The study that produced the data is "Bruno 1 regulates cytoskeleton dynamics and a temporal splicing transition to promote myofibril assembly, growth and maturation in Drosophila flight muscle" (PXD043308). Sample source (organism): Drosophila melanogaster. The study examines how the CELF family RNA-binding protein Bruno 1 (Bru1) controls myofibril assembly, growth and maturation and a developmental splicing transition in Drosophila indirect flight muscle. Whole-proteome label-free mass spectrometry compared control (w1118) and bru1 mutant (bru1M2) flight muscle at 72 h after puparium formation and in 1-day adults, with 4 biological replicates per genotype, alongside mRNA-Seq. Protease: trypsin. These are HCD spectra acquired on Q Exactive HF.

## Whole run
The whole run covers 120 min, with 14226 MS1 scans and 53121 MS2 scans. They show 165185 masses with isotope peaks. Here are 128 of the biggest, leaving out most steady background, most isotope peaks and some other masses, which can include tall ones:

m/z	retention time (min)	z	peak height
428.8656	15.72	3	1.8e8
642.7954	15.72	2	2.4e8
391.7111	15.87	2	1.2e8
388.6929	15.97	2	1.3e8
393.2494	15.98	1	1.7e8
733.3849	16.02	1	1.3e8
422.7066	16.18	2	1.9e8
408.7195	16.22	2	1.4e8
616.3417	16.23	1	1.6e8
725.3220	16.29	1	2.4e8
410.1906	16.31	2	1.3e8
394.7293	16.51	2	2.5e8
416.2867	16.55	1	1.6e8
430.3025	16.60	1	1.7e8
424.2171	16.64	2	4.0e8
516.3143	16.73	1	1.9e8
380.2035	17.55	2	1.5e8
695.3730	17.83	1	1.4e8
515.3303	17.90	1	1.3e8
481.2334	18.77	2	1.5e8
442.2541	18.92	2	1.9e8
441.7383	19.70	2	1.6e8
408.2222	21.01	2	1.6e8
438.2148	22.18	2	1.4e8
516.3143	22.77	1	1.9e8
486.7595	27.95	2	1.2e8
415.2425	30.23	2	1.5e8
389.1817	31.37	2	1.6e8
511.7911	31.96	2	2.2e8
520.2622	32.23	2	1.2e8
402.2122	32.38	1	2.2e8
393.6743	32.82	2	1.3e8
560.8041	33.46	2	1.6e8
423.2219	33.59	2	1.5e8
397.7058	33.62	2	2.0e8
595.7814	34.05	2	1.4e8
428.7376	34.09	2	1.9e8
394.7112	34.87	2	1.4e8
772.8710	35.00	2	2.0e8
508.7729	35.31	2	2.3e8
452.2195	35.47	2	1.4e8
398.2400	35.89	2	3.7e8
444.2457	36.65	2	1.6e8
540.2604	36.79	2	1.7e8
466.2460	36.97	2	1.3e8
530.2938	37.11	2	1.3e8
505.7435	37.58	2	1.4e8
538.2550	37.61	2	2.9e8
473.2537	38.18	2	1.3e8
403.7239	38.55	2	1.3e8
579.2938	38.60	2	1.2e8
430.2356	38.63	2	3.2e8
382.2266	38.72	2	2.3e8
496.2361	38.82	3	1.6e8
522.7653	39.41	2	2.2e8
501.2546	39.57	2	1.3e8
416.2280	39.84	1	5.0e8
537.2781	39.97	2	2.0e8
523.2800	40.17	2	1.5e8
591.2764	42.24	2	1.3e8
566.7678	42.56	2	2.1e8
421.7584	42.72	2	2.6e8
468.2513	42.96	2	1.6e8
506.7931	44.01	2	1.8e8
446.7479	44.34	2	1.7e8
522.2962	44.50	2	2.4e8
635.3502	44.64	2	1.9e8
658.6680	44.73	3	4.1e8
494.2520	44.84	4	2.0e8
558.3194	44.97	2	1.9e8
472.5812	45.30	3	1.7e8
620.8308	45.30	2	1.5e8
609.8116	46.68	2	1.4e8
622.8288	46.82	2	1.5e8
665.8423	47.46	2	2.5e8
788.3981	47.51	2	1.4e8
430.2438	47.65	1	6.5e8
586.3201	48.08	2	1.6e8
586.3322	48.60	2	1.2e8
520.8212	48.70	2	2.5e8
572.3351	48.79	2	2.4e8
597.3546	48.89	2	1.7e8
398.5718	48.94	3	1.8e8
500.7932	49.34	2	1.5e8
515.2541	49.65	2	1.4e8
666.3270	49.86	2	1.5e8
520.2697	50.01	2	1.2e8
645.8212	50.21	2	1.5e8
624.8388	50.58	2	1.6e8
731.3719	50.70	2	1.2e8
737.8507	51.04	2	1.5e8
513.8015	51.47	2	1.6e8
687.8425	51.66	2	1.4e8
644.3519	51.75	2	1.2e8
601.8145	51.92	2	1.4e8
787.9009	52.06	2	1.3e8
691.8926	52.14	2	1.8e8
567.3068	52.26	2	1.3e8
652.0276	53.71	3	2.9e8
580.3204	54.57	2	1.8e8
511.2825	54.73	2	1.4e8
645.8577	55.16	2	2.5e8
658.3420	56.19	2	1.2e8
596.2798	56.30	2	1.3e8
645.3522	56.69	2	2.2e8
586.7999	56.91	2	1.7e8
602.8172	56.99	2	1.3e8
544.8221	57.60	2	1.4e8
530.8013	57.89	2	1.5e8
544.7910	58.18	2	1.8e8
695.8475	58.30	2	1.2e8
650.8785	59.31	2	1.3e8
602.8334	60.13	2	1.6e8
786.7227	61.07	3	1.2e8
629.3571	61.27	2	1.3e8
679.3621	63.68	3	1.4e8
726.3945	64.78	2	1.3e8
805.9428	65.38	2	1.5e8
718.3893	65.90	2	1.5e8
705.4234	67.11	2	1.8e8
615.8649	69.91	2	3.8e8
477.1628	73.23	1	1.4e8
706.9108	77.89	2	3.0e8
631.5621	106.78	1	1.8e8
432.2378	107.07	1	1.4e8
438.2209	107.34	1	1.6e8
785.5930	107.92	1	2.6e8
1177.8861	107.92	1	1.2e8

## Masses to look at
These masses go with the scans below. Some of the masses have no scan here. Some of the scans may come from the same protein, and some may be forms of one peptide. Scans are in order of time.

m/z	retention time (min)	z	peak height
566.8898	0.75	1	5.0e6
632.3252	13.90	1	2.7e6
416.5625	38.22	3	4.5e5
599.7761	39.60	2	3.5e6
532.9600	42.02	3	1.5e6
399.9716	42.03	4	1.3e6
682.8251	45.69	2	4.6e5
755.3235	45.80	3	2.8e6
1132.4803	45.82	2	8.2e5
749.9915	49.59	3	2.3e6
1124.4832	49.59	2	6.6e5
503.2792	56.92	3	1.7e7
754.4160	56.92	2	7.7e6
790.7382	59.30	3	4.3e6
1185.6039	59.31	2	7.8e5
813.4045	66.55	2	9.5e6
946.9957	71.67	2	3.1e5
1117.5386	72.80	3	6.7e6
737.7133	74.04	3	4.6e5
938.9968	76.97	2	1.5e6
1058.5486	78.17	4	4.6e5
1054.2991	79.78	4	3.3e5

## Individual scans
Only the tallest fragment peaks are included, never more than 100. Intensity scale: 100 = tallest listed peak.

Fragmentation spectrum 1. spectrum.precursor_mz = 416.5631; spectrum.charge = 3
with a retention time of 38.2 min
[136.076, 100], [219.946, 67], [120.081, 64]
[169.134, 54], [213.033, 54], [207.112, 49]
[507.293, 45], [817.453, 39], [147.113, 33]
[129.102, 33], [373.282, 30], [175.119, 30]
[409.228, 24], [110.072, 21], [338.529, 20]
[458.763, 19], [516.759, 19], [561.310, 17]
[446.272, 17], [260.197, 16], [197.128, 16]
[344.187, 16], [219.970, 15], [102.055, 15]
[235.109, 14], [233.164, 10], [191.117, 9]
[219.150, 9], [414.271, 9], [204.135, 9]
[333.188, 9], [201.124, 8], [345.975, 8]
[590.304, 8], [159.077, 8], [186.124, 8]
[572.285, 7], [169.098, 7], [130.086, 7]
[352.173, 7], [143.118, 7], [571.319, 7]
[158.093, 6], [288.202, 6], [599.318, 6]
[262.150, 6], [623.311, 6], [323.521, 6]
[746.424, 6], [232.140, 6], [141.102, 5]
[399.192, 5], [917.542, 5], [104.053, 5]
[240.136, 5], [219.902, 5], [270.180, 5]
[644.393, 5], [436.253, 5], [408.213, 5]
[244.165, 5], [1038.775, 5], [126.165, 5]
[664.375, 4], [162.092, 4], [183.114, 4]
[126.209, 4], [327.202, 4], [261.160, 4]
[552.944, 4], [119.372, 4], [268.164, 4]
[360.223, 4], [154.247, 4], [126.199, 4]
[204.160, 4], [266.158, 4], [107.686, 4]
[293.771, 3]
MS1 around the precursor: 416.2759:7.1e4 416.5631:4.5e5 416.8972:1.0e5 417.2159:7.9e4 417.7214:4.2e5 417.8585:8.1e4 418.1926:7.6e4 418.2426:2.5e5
Peptide: YAPVAK[+57.0215]DLASR
ID confidence: leaning, 75%
Protein: Succinate dehydrogenase [ubiquinone] flavoprotein subunit, mitochondrial (SdhA, Q94523), if the peptide is right
Fragment matches: 136.08 = Y immonium, 207.11 = a2, 507.29 = y9++, 817.45 = y7, 175.12 = y1, 409.23 = y7++, 338.53 = y9+++, 458.76 = y8++, 561.31 = y5, 446.27 = y4, 235.11 = b2, 333.19 = y3, 158.09 = y1-NH3, 262.15 = y2, 746.42 = y6, 268.16 = int. APV

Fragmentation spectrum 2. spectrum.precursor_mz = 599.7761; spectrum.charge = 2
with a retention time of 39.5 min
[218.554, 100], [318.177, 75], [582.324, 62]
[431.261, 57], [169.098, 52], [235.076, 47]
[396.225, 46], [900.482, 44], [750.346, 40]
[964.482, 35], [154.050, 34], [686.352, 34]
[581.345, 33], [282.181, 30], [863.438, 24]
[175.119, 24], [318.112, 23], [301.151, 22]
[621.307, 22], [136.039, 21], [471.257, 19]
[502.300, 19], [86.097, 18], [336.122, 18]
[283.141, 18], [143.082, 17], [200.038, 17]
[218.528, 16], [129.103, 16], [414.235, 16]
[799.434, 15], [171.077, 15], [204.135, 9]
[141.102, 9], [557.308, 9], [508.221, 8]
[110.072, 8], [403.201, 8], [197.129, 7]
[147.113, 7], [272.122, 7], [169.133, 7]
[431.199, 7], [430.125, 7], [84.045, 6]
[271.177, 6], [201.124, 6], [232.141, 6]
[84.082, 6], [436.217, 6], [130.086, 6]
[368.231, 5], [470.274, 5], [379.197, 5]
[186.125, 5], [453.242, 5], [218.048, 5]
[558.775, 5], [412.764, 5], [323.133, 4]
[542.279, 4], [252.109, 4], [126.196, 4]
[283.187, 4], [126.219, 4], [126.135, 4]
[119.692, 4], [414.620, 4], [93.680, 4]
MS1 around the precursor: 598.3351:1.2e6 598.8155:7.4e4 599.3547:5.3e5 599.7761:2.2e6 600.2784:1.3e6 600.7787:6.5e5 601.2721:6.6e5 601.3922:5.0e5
Peptide: SM[+15.9949]TIEIM[+15.9949]EGR
ID confidence: confident, 99%
Protein: Succinate dehydrogenase [ubiquinone] flavoprotein subunit, mitochondrial (SdhA, Q94523)
Fragment matches: 235.08 = b2, 900.48 = y8-CH4SO, 750.35 = y6, 964.48 = y8, 686.35 = y6-CH4SO, 863.44 = y7, 175.12 = y1, 318.11 = b3-H2O, 621.31 = y5, 86.10 = L/I immonium, 336.12 = b3, 799.43 = y7-CH4SO, 171.08 = b2-CH4SO, 557.31 = y5-CH4SO, 508.22 = y4, 431.20 = b4-H2O, 84.05 = E-H2O immonium, 232.14 = y2

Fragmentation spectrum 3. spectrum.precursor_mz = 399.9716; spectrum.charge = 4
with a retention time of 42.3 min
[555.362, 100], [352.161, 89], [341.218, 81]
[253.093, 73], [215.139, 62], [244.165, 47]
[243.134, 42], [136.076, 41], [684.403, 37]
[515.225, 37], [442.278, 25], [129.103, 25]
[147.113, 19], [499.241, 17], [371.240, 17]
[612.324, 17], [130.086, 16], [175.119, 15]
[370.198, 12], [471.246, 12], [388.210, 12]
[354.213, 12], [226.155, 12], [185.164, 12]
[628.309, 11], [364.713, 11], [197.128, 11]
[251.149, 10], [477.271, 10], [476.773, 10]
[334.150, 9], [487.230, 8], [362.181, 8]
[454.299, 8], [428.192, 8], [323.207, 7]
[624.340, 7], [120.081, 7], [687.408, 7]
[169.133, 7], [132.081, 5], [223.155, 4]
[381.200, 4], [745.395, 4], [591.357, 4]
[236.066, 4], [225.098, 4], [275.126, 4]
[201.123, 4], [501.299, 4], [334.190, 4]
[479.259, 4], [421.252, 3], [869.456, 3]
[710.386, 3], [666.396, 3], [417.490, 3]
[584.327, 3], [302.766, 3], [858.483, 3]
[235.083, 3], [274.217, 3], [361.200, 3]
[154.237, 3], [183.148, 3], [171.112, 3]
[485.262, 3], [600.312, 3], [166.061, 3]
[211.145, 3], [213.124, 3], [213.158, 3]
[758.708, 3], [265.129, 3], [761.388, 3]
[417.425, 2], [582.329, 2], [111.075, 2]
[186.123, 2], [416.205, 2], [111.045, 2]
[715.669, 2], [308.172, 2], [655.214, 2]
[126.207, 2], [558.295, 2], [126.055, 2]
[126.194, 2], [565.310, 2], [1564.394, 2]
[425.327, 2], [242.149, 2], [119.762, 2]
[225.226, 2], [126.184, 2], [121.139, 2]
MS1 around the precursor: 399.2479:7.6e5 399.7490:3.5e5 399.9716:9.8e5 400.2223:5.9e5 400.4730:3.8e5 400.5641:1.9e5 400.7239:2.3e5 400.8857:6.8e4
Peptide: DHVYLQLHHLPPK
ID confidence: confident, 99%
Protein: Succinate dehydrogenase [ubiquinone] flavoprotein subunit, mitochondrial (SdhA, Q94523)
Fragment matches: 352.16 = b3, 341.22 = y3, 253.09 = b2, 244.17 = y2, 136.08 = Y immonium, 515.23 = b4, 129.10 = y1-H2O, 147.11 = y1, 130.09 = y1-NH3, 388.21 = int. LHH, 226.16 = y2-H2O, 628.31 = b5, 364.71 = y6++, 251.15 = int. LH, 477.27 = y8-NH3++ M+1, 476.77 = y8-NH3++, 334.15 = b3-H2O, 487.23 = a4, 454.30 = y4, 323.21 = y3-H2O, 223.16 = int. LH-CO, 591.36 = y5, 225.10 = a2, 275.13 = int. HH, 421.25 = y7++, 869.46 = b7, 235.08 = b2-H2O, 183.15 = int. LP-CO, 171.11 = y3++, 485.26 = int. HHLP, 600.31 = a5, 211.15 = int. LP, 242.15 = int. LQ

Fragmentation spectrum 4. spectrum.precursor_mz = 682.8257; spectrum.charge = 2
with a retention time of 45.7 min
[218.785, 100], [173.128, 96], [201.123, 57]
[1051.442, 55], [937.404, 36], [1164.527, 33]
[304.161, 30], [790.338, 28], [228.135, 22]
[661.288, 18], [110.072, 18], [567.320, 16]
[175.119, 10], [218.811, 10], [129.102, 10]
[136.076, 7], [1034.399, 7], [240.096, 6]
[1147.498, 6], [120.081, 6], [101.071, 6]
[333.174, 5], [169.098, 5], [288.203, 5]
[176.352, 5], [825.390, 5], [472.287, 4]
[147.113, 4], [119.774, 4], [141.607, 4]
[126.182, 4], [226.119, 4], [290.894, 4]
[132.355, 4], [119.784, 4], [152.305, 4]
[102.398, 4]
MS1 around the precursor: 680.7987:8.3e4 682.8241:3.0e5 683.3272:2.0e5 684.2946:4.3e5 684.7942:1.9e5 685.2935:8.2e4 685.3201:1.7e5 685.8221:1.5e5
Peptide: TVINFEQNDER
ID confidence: confident, 99%
Protein: GEO08095p1 (Dmel\CG14275, Q9VLP1)
Fragment matches: 173.13 = a2, 201.12 = b2, 1051.44 = y8, 937.40 = y7, 1164.53 = y9, 304.16 = y2, 790.34 = y6, 228.14 = int. IN, 661.29 = y5, 175.12 = y1, 1147.50 = y9-NH3, 120.08 = F immonium, 101.07 = Q immonium

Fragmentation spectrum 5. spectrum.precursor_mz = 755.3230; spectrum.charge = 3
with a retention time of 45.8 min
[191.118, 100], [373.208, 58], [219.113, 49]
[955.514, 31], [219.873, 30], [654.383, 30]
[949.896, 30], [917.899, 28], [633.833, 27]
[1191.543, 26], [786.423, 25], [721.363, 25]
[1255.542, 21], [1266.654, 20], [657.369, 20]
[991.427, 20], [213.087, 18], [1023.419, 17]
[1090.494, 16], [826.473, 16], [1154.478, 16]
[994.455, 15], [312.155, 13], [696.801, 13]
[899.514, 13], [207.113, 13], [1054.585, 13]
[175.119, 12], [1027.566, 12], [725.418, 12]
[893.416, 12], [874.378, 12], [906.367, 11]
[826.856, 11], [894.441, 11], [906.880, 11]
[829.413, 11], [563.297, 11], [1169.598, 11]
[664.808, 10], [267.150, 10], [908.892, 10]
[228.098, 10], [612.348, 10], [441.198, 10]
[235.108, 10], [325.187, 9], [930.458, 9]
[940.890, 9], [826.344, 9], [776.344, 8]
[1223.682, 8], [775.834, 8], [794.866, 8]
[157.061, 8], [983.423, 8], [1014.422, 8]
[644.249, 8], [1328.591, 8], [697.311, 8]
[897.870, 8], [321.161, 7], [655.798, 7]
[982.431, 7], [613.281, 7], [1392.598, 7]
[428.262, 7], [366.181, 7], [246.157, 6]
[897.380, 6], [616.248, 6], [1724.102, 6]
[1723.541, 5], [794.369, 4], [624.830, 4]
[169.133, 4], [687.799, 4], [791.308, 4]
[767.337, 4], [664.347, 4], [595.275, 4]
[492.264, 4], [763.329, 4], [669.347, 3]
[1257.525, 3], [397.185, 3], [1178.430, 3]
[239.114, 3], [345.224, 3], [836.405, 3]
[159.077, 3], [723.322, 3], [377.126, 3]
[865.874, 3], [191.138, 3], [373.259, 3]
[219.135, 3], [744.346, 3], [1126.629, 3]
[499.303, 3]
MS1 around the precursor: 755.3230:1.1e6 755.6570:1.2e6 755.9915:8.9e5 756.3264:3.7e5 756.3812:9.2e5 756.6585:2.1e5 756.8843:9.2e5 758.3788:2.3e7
Peptide: AFFSC[+57.0215]TSAHTC[+57.0215]TGDGTAM[+15.9949]VAR
ID confidence: confident, 99%
Protein: Succinate dehydrogenase [ubiquinone] flavoprotein subunit, mitochondrial (SdhA, Q94523)
Fragment matches: 191.12 = a2, 219.11 = b2, 949.90 = y18++, 917.90 = y18-CH4SO++, 1191.54 = y12-CH4SO, 721.36 = y7, 1255.54 = y12, 657.37 = y7-CH4SO, 991.43 = b9-H2O, 1023.42 = y19++, 1090.49 = y11-CH4SO, 1154.48 = y11, 994.46 = y10, 696.80 = y13++, 175.12 = y1, 893.42 = y9, 874.38 = y17-CH4SO++, 906.37 = y17++, 829.41 = y9-CH4SO, 563.30 = y5, 664.81 = y13-CH4SO++, 930.46 = y10-CH4SO, 940.89 = y18-H2O++, 775.83 = y15++, 1014.42 = y19-H2O++, 897.87 = y17-NH3++, 1392.60 = y13, 428.26 = y4-CH4SO, 366.18 = b3, 246.16 = y2, 897.38 = y17-H2O++, 687.80 = y13-H2O++, 767.34 = y15-NH3++, 664.35 = y6, 492.26 = y4, 397.19 = int. TSAH, 345.22 = y3, 836.41 = y8, 723.32 = y14-H2O++, 499.30 = y5-CH4SO

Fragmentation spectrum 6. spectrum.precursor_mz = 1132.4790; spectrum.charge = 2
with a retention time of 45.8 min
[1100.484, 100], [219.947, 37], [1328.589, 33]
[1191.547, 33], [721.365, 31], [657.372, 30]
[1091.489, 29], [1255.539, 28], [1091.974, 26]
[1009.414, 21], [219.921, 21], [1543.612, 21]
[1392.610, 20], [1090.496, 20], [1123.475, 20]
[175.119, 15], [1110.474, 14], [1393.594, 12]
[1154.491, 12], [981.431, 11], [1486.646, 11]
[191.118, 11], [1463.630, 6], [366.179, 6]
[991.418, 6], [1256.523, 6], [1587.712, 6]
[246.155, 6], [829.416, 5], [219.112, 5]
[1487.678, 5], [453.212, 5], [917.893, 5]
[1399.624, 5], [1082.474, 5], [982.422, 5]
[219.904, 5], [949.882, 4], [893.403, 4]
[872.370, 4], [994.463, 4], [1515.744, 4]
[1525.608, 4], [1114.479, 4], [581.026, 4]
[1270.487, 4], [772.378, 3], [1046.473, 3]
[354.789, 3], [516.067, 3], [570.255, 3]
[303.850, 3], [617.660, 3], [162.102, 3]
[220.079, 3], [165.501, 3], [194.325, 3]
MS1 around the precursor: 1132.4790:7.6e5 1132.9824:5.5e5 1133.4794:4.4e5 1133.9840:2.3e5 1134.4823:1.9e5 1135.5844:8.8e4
The same neutral mass as scan 5, in a different charge state and at about the same time. Recurring here: that scan's y2, y7, y9, y10, y11, y12, y13 and y18++.
Peptide: AFFSC[+57.0215]TSAHTC[+57.0215]TGDGTAM[+15.9949]VAR
ID confidence: confident, 99%
Protein: Succinate dehydrogenase [ubiquinone] flavoprotein subunit, mitochondrial (SdhA, Q94523)
Fragment matches: 1100.48 = precursor-CH4SO++, 1191.55 = y12-CH4SO, 721.37 = y7, 1255.54 = y12, 1009.41 = b9, 1543.61 = b14, 1392.61 = y13, 1090.50 = y11-CH4SO, 1123.48 = precursor-H2O++, 175.12 = y1, 1110.47 = b10, 1154.49 = y11, 191.12 = a2, 1463.63 = y14, 366.18 = b3, 991.42 = b9-H2O, 1587.71 = y16-CH4SO, 246.16 = y2, 829.42 = y9-CH4SO, 219.11 = b2, 453.21 = b4, 917.89 = y18-CH4SO++, 1082.47 = a10, 949.88 = y18++, 893.40 = y9, 872.37 = b8, 994.46 = y10, 1525.61 = b14-H2O, 1270.49 = b11

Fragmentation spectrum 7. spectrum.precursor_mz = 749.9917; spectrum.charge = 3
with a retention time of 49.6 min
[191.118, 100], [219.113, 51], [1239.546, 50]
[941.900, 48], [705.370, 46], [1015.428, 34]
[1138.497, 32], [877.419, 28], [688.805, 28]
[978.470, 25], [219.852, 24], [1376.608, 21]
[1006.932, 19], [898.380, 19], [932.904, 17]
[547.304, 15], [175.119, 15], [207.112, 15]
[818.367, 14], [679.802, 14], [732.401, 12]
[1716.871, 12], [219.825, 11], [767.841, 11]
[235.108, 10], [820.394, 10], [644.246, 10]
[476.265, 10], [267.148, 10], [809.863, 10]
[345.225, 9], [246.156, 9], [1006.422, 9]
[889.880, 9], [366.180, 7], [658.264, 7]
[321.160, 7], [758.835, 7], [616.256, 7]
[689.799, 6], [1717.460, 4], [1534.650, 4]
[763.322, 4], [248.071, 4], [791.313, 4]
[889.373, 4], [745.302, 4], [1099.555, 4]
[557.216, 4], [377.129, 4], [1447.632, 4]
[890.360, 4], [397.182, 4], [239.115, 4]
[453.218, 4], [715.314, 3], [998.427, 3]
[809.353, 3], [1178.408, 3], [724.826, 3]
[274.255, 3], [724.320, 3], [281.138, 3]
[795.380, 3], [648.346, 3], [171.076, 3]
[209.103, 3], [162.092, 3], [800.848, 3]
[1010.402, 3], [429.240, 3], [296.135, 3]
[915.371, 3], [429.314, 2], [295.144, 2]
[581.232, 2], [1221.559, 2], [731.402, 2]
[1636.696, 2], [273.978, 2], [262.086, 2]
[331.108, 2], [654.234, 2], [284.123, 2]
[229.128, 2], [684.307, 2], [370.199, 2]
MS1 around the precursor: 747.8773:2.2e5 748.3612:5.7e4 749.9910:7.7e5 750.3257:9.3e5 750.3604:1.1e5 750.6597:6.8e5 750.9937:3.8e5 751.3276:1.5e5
Relative to scan 6, the neutral mass is about 15.99 Da lighter. Shared peaks include that scan's b2, b3, b4, y1 and y2. Moved by the same mass: that scan's y7 to 705.37, y9 to 877.42, y10 to 978.47, y11 to 1138.50, y12 to 1239.55.
Peptide: AFFSC[+57.0215]TSAHTC[+57.0215]TGDGTAMVAR
ID confidence: confident, 99%
Protein: Succinate dehydrogenase [ubiquinone] flavoprotein subunit, mitochondrial (SdhA, Q94523)
Fragment matches: 191.12 = a2, 219.11 = b2, 1239.55 = y12, 941.90 = y18++, 705.37 = y7, 1015.43 = y19++, 1138.50 = y11, 877.42 = y9, 688.81 = y13++, 978.47 = y10, 1376.61 = y13, 1006.93 = y19-H2O++ M+1, 898.38 = y17++, 547.30 = y5, 175.12 = y1, 207.11 = int. FS-CO, 818.37 = y16++, 679.80 = y13-H2O++, 767.84 = y15++, 235.11 = int. FS, 820.39 = y8, 476.27 = y4, 267.15 = int. FF-CO, 345.23 = y3, 246.16 = y2, 1006.42 = y19-H2O++, 366.18 = b3, 758.84 = y15-H2O++, 248.07 = int. SC[+57.0215], 889.37 = y17-H2O++, 1447.63 = y14, 397.18 = int. TSAH, 239.12 = int. HT, 453.22 = b4, 715.31 = y14-H2O++, 809.35 = y16-H2O++, 724.83 = y14++ M+1, 724.32 = y14++, 648.35 = y6, 209.10 = int. AH, 296.14 = int. SAH, 295.14 = int. FF, 262.09 = int. C[+57.0215]T, 229.13 = y2-NH3

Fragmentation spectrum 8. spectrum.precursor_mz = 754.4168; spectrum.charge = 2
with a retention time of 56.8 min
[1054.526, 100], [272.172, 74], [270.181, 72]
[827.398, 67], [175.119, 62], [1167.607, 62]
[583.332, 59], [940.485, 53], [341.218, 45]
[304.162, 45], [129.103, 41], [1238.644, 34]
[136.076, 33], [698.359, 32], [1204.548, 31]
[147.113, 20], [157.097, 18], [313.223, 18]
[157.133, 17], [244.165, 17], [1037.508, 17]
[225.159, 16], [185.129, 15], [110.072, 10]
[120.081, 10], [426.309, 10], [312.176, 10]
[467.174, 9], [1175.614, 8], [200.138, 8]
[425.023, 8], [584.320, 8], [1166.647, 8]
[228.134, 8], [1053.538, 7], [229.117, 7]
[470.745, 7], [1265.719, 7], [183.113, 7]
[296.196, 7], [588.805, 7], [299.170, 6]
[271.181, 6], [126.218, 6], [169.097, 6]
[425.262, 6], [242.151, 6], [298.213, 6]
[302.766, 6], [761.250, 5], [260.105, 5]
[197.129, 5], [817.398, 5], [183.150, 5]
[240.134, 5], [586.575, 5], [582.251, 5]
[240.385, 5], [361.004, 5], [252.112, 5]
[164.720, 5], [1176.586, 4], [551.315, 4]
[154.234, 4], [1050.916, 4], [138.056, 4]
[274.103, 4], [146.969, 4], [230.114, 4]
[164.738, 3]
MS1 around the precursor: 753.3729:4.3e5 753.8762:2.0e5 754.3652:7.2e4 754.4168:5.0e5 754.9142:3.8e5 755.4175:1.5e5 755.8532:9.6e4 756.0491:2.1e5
Peptide: GVLALNLEDGTLHR
ID confidence: confident, 99%
Protein: Succinate dehydrogenase [ubiquinone] flavoprotein subunit, mitochondrial (SdhA, Q94523)
Fragment matches: 1054.53 = y9, 270.18 = b3, 827.40 = y7, 175.12 = y1, 1167.61 = y10, 583.33 = y5, 940.49 = y8, 341.22 = b4, 129.10 = a2, 1238.64 = y11, 698.36 = y6, 157.10 = b2, 313.22 = a4, 157.13 = int. LA-CO, 1037.51 = y9-NH3, 185.13 = int. LA, 110.07 = H immonium, 312.18 = y2, 200.14 = int. LN-CO, 228.13 = int. LN, 470.75 = y8++, 299.17 = int. ALN, 425.26 = y3, 298.21 = int. LAL, 551.32 = b6-NH3, 274.10 = int. DGT

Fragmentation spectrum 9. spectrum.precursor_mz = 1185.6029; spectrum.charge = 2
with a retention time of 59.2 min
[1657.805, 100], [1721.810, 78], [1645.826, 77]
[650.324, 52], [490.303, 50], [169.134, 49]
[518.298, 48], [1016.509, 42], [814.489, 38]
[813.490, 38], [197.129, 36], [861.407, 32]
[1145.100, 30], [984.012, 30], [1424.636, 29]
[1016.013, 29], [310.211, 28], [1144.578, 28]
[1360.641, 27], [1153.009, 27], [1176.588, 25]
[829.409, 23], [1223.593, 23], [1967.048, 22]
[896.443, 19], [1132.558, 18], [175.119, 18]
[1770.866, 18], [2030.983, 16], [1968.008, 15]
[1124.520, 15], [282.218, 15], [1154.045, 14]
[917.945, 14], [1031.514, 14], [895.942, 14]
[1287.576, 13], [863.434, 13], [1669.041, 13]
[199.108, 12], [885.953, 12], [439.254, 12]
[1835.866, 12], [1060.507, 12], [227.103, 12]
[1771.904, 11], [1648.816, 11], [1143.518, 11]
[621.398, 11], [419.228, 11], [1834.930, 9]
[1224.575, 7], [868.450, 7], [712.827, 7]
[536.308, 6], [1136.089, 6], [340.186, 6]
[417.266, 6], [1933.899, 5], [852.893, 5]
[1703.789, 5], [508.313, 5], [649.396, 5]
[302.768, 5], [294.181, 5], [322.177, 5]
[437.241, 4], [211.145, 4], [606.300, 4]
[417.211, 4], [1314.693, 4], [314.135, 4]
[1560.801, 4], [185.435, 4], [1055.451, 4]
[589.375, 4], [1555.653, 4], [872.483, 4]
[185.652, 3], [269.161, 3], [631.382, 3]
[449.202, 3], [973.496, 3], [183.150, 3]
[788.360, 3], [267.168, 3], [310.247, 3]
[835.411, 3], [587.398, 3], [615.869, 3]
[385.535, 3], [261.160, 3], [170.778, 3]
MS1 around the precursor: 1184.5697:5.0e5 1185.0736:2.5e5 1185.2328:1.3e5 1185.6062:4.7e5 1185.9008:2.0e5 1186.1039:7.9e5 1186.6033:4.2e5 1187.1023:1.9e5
Peptide: EPIPVLPTVHYNM[+15.9949]GGVPTNYR
ID confidence: confident, 99%
Protein: Succinate dehydrogenase [ubiquinone] flavoprotein subunit, mitochondrial (SdhA, Q94523)
Fragment matches: 1657.81 = y15-CH4SO, 1721.81 = y15, 650.32 = y5, 518.30 = b5-H2O, 1016.51 = y18++ M+1, 861.41 = y15++, 984.01 = y18-CH4SO++, 1424.64 = y12, 1016.01 = y18++, 310.21 = int. IPV, 1360.64 = y12-CH4SO, 1176.59 = precursor-H2O++, 829.41 = y15-CH4SO++, 175.12 = y1, 2030.98 = y18, 1124.52 = y10, 917.95 = y16++, 1287.58 = y11, 863.43 = y8, 199.11 = a2, 885.95 = y16-CH4SO++, 227.10 = b2, 621.40 = a6, 419.23 = b4-H2O, 712.83 = y12++, 536.31 = b5, 340.19 = b3, 852.89 = y15-NH3++, 1703.79 = y15-H2O, 508.31 = a5, 649.40 = b6, 322.18 = b3-H2O, 437.24 = b4, 631.38 = b6-H2O

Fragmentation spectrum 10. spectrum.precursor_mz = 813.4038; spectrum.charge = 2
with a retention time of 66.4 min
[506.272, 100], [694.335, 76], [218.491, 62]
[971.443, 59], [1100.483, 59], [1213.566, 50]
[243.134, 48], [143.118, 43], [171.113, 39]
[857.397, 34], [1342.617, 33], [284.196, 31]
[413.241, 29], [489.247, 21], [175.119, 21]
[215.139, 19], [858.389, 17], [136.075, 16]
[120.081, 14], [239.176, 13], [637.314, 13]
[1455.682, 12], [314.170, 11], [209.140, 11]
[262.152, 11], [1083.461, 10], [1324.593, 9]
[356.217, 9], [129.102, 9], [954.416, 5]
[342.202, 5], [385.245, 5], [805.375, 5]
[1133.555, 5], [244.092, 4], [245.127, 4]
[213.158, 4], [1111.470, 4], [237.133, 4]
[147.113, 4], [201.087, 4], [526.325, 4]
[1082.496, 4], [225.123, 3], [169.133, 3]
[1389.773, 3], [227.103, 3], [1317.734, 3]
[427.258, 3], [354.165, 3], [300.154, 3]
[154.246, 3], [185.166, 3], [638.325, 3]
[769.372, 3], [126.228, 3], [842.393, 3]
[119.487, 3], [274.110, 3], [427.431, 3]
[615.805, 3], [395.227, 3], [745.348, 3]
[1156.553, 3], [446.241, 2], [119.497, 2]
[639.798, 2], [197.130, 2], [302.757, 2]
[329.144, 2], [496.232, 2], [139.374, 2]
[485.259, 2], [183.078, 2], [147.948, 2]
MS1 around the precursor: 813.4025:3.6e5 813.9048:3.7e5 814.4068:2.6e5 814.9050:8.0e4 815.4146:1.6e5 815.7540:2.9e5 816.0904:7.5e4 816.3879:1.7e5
Peptide: AVIELENYGMPFSR
ID confidence: confident, 99%
Protein: Succinate dehydrogenase [ubiquinone] flavoprotein subunit, mitochondrial (SdhA, Q94523)
Fragment matches: 506.27 = y4, 694.34 = y6, 971.44 = y8, 1100.48 = y9, 1213.57 = y10, 243.13 = int. IE, 143.12 = a2, 171.11 = b2, 857.40 = y7, 1342.62 = y11, 284.20 = b3, 413.24 = b4, 489.25 = y4-NH3, 175.12 = y1, 215.14 = int. IE-CO, 136.08 = Y immonium, 120.08 = F immonium, 637.31 = y5, 1455.68 = y12, 262.15 = y2, 1083.46 = y9-NH3, 1324.59 = y11-H2O, 356.22 = int. IEL, 954.42 = y8-NH3, 342.20 = int. VIE, 385.25 = a4, 244.09 = int. EN, 245.13 = y2-NH3, 213.16 = int. VI, 526.33 = b5, 225.12 = int. IE-H2O, 185.17 = int. VI-CO, 769.37 = y13-NH3++, 395.23 = b4-H2O, 485.26 = int. IELE

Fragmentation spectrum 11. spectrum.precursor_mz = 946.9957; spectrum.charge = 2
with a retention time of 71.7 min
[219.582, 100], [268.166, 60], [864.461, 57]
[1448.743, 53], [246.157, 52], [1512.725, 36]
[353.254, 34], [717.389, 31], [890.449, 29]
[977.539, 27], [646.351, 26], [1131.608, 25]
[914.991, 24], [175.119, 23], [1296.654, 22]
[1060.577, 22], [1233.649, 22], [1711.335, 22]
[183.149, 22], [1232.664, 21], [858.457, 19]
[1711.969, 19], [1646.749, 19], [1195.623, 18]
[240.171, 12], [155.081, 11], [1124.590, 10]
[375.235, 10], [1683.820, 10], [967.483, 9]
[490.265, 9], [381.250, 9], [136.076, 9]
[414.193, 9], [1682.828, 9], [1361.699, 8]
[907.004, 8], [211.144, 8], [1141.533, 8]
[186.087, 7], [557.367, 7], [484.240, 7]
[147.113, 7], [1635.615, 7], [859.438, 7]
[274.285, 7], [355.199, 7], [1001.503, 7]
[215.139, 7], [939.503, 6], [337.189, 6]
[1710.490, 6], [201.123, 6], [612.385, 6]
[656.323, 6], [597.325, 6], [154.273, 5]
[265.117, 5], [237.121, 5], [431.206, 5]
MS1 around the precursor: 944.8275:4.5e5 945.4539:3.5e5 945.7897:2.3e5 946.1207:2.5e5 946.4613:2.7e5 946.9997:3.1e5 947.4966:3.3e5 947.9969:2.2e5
Peptide: LPGISETAM[+15.9949]IFAGVDVTR
ID confidence: confident, 99%
Protein: Succinate dehydrogenase [ubiquinone] flavoprotein subunit, mitochondrial (SdhA, Q94523)
Fragment matches: 268.17 = b3, 864.46 = y8, 1448.74 = y14-CH4SO, 1512.73 = y14, 353.25 = a4, 717.39 = y7, 890.45 = y17++, 977.54 = y9, 646.35 = y6, 1131.61 = y11-CH4SO, 914.99 = precursor-CH4SO++, 175.12 = y1, 1296.65 = y12, 1060.58 = y10-CH4SO, 183.15 = a2, 1232.66 = y12-CH4SO, 858.46 = y17-CH4SO++, 1195.62 = y11, 240.17 = a3, 155.08 = int. PG, 1124.59 = y10, 375.24 = y3, 1683.82 = y16 M+1, 490.27 = y4, 381.25 = b4, 1682.83 = y16, 1361.70 = y13-CH4SO, 211.14 = b2, 484.24 = int. PGISE, 355.20 = int. PGIS, 201.12 = int. IS, 597.33 = b6

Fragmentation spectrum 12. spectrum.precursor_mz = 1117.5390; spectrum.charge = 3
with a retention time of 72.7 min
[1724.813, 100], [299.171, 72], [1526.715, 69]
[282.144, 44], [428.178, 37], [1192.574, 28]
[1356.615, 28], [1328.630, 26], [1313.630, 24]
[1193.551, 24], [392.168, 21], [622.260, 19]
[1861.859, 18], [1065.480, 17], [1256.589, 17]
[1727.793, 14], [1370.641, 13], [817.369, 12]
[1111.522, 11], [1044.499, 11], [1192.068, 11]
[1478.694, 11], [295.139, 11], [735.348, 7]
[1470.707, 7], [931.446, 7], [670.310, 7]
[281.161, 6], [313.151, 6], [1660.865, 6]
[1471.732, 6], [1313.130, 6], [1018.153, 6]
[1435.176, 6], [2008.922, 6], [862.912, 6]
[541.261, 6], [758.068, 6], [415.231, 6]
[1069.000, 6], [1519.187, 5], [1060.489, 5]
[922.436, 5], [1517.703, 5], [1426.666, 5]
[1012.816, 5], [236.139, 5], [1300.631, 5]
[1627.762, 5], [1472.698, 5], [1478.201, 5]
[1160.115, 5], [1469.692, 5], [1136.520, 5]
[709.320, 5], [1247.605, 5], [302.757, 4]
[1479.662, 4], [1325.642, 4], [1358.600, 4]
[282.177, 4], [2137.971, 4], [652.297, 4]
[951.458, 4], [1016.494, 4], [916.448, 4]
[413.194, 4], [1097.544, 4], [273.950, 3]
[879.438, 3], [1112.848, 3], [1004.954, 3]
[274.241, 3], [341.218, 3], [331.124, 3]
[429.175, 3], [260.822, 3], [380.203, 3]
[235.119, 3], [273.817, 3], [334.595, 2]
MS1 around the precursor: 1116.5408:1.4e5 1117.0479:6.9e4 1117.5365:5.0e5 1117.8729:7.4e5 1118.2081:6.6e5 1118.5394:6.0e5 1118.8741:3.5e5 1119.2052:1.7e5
Peptide: QGLPSQDLEFVQFHPTGIYGAGC[+57.0215]LITEGC[+57.0215]R
ID confidence: confident, 99%
Protein: Succinate dehydrogenase [ubiquinone] flavoprotein subunit, mitochondrial (SdhA, Q94523)
Fragment matches: 1724.81 = y16, 299.17 = b3, 1526.72 = y14, 282.14 = b3-NH3, 428.18 = int. PSQD, 1192.57 = y21++ M+1, 1356.62 = y12, 1193.55 = y11, 392.17 = y3, 622.26 = y5, 1861.86 = y17, 1065.48 = y9, 1256.59 = y22++, 1370.64 = y24++, 1111.52 = precursor-H2O+++, 1192.07 = y21++, 1478.69 = y26++ M+1, 295.14 = int. PSQ-H2O, 735.35 = y6, 1470.71 = y13 M+1, 931.45 = y17++, 281.16 = b3-H2O, 313.15 = int. PSQ, 1471.73 = b13-H2O, 1313.13 = y23++, 1018.15 = y27+++, 2008.92 = y18, 862.91 = y16++, 541.26 = int. PSQDL, 1069.00 = y19++, 1060.49 = y19-NH3++, 922.44 = y17-H2O++, 1517.70 = y27-H2O++, 1627.76 = y15, 1472.70 = b13-NH3, 1478.20 = y26++, 1469.69 = y13, 1136.52 = y10, 709.32 = b7-NH3, 1247.61 = y22-H2O++, 1325.64 = b12-NH3, 951.46 = b9-NH3, 413.19 = int. QFH, 1097.54 = b10-H2O, 1004.95 = y18++, 331.12 = int. SQD, 235.12 = int. HP

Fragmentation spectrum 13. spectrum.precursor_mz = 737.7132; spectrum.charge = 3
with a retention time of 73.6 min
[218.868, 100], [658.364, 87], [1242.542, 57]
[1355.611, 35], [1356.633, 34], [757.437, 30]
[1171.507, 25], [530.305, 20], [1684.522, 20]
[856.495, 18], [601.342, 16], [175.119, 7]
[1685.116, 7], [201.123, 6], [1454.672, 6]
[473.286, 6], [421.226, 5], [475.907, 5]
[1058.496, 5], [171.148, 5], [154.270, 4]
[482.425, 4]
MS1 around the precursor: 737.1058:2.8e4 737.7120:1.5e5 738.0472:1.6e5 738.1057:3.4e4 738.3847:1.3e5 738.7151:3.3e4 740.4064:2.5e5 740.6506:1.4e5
Peptide: [-17.0265]-QYPVVDHAYDAIVVGAGGAGLR
ID confidence: fairly confident, 90%
Protein: Succinate dehydrogenase [ubiquinone] flavoprotein subunit, mitochondrial (SdhA, Q94523)
Fragment matches: 658.36 = y8, 1242.54 = b11, 1355.61 = b12, 757.44 = y9, 1171.51 = b10, 530.31 = y6, 856.50 = y10, 601.34 = y7, 175.12 = y1, 473.29 = y5

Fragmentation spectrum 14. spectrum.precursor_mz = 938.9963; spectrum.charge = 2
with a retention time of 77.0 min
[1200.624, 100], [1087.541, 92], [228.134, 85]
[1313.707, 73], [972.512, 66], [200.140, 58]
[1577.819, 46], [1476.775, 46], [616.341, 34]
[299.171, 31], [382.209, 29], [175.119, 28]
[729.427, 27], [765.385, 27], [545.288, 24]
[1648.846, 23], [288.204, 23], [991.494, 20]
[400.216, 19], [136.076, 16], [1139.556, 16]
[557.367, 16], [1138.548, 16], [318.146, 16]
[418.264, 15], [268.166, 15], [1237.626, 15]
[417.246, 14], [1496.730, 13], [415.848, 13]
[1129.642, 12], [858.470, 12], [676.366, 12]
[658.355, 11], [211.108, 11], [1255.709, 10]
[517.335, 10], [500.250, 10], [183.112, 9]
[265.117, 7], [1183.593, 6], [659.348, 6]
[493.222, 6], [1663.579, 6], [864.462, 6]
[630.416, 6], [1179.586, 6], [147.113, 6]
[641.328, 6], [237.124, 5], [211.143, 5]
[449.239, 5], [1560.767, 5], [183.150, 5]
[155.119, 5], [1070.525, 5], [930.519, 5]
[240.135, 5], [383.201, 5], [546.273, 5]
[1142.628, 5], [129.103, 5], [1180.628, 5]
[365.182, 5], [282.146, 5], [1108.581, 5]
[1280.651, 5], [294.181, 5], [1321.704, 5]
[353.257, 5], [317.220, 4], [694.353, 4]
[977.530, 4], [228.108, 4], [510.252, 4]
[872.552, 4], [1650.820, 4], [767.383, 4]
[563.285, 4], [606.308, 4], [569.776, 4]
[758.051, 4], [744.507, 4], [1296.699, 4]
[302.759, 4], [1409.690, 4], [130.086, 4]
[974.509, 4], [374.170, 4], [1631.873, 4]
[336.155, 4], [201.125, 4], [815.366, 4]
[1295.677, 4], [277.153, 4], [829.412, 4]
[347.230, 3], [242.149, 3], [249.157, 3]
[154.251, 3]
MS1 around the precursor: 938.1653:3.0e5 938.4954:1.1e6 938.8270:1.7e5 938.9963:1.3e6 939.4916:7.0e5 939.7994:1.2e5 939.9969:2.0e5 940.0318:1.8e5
Peptide: NLATYLLDNELAQEIR selected as M+1
ID confidence: fairly confident, 90%
Protein: LD23561p (Dmel\CG5854, Q9VCF8)
Fragment matches: 1200.62 = y10, 1087.54 = y9, 228.13 = b2, 1313.71 = y11, 972.51 = y8, 200.14 = a2, 1577.82 = y13, 1476.78 = y12, 616.34 = y5, 299.17 = b3, 382.21 = b4-H2O, 175.12 = y1, 729.43 = y6, 1648.85 = y14, 288.20 = y2, 400.22 = b4, 136.08 = Y immonium, 318.15 = int. ATY-H2O, 417.25 = y3, 858.47 = y7, 676.37 = b6, 658.36 = b6-H2O, 211.11 = b2-NH3, 265.12 = int. TY, 1183.59 = y10-NH3, 237.12 = int. TY-CO, 449.24 = int. LATY, 282.15 = b3-NH3, 563.29 = b5, 336.16 = int. ATY, 277.15 = int. YL

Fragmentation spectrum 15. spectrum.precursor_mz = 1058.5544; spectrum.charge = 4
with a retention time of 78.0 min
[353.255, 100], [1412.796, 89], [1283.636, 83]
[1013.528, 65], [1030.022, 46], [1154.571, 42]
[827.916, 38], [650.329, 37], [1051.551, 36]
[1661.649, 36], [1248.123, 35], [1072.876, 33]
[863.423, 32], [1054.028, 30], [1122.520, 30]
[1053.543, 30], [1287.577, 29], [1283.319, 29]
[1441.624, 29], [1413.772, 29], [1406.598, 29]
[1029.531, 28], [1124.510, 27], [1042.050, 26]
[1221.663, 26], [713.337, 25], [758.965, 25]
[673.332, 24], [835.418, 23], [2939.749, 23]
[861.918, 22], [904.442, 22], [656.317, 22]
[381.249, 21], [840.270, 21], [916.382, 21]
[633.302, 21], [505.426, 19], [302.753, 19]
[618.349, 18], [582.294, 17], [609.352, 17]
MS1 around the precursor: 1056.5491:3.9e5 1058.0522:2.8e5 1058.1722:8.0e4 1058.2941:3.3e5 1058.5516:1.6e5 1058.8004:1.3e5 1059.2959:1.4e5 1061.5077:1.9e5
Peptide: LPGISETAMIFAGVDVTREPIPVLPTVHYNM[+15.9949]GGVPTNYR selected as M+3
ID confidence: tentative, 60%
Protein: Succinate dehydrogenase [ubiquinone] flavoprotein subunit, mitochondrial (SdhA, Q94523), if the peptide is right
Fragment matches: 353.26 = a4, 1013.53 = b10, 650.33 = y5, 863.42 = y8, 1053.54 = precursor-NH3++++, 1287.58 = y11, 1283.32 = y35+++, 1124.51 = y10, 381.25 = b4, 633.30 = y5-NH3

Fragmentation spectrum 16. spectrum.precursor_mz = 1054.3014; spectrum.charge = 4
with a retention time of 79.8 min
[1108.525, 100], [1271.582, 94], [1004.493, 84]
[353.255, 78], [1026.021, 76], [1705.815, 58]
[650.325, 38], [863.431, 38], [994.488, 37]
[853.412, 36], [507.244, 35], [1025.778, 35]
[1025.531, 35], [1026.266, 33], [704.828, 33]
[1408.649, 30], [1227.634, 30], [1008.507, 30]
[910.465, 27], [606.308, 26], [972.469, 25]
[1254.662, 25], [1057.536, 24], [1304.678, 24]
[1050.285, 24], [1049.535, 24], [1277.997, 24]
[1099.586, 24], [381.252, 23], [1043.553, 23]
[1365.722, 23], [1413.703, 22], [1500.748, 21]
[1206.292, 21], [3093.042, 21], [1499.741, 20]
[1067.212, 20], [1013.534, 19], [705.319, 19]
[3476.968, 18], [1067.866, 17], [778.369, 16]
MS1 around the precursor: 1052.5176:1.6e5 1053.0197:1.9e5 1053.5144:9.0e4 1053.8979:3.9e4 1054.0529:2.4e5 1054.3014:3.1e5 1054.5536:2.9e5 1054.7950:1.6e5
Peptide: LPGISETAMIFAGVDVTREPIPVLPTVHYNMGGVPTNYR selected as M+2
ID confidence: fairly confident, 90%
Protein: Succinate dehydrogenase [ubiquinone] flavoprotein subunit, mitochondrial (SdhA, Q94523)
Fragment matches: 1108.53 = y10, 1271.58 = y11, 353.26 = a4, 1026.02 = y38++++ M+2, 1705.82 = y15, 650.33 = y5, 863.43 = y8, 994.49 = y9, 853.41 = y15++, 1025.78 = y38++++ M+1, 1025.53 = y38++++, 1026.27 = y38++++ M+3, 704.83 = y12++, 1408.65 = y12, 1049.54 = precursor-NH3++++, 1278.00 = y35+++, 1099.59 = b21++, 381.25 = b4, 1067.21 = y29+++, 1013.53 = b10

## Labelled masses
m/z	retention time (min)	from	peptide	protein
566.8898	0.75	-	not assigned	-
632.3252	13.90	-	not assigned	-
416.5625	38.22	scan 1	YAPVAK[+57.0215]DLASR (uncertain)	SdhA, if the peptide is right
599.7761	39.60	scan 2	SM[+15.9949]TIEIM[+15.9949]EGR	SdhA
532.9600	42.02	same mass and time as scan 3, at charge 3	DHVYLQLHHLPPK	SdhA
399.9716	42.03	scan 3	DHVYLQLHHLPPK	SdhA
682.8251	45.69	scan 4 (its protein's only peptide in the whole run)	TVINFEQNDER	GEO08095p1 (Q9VLP1) (rests on one peptide)
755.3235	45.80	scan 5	AFFSC[+57.0215]TSAHTC[+57.0215]TGDGTAM[+15.9949]VAR	SdhA
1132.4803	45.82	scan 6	AFFSC[+57.0215]TSAHTC[+57.0215]TGDGTAM[+15.9949]VAR	SdhA
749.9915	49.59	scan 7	AFFSC[+57.0215]TSAHTC[+57.0215]TGDGTAMVAR	SdhA
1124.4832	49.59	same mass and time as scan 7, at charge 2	AFFSC[+57.0215]TSAHTC[+57.0215]TGDGTAMVAR	SdhA
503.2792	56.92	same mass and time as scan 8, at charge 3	GVLALNLEDGTLHR	SdhA
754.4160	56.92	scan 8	GVLALNLEDGTLHR	SdhA
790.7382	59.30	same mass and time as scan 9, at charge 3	EPIPVLPTVHYNM[+15.9949]GGVPTNYR	SdhA
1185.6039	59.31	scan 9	EPIPVLPTVHYNM[+15.9949]GGVPTNYR	SdhA
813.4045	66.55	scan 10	AVIELENYGMPFSR	SdhA
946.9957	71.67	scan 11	LPGISETAM[+15.9949]IFAGVDVTR	SdhA
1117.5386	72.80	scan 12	QGLPSQDLEFVQFHPTGIYGAGC[+57.0215]LITEGC[+57.0215]R	SdhA
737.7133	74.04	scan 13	[-17.0265]-QYPVVDHAYDAIVVGAGGAGLR	SdhA
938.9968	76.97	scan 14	NLATYLLDNELAQEIR selected as M+1	LD23561p (Q9VCF8)
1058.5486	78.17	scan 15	LPGISETAMIFAGVDVTREPIPVLPTVHYNM[+15.9949]GGVPTNYR selected as M+3 (uncertain)	SdhA, if the peptide is right
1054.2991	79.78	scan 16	LPGISETAMIFAGVDVTREPIPVLPTVHYNMGGVPTNYR selected as M+2	SdhA

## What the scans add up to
- Scans 2, 3, 5, 6, 7, 8, 9, 10, 11, 12, 13 and 16: 10 peptides of Succinate dehydrogenase [ubiquinone] flavoprotein subunit, mitochondrial (SdhA, Q94523). These scans cover residues 51-72, 146-159, 230-243, 259-309, 343-352, 359-371 and 377-415 of its 661 residues. Scans 1 and 15 may belong here too.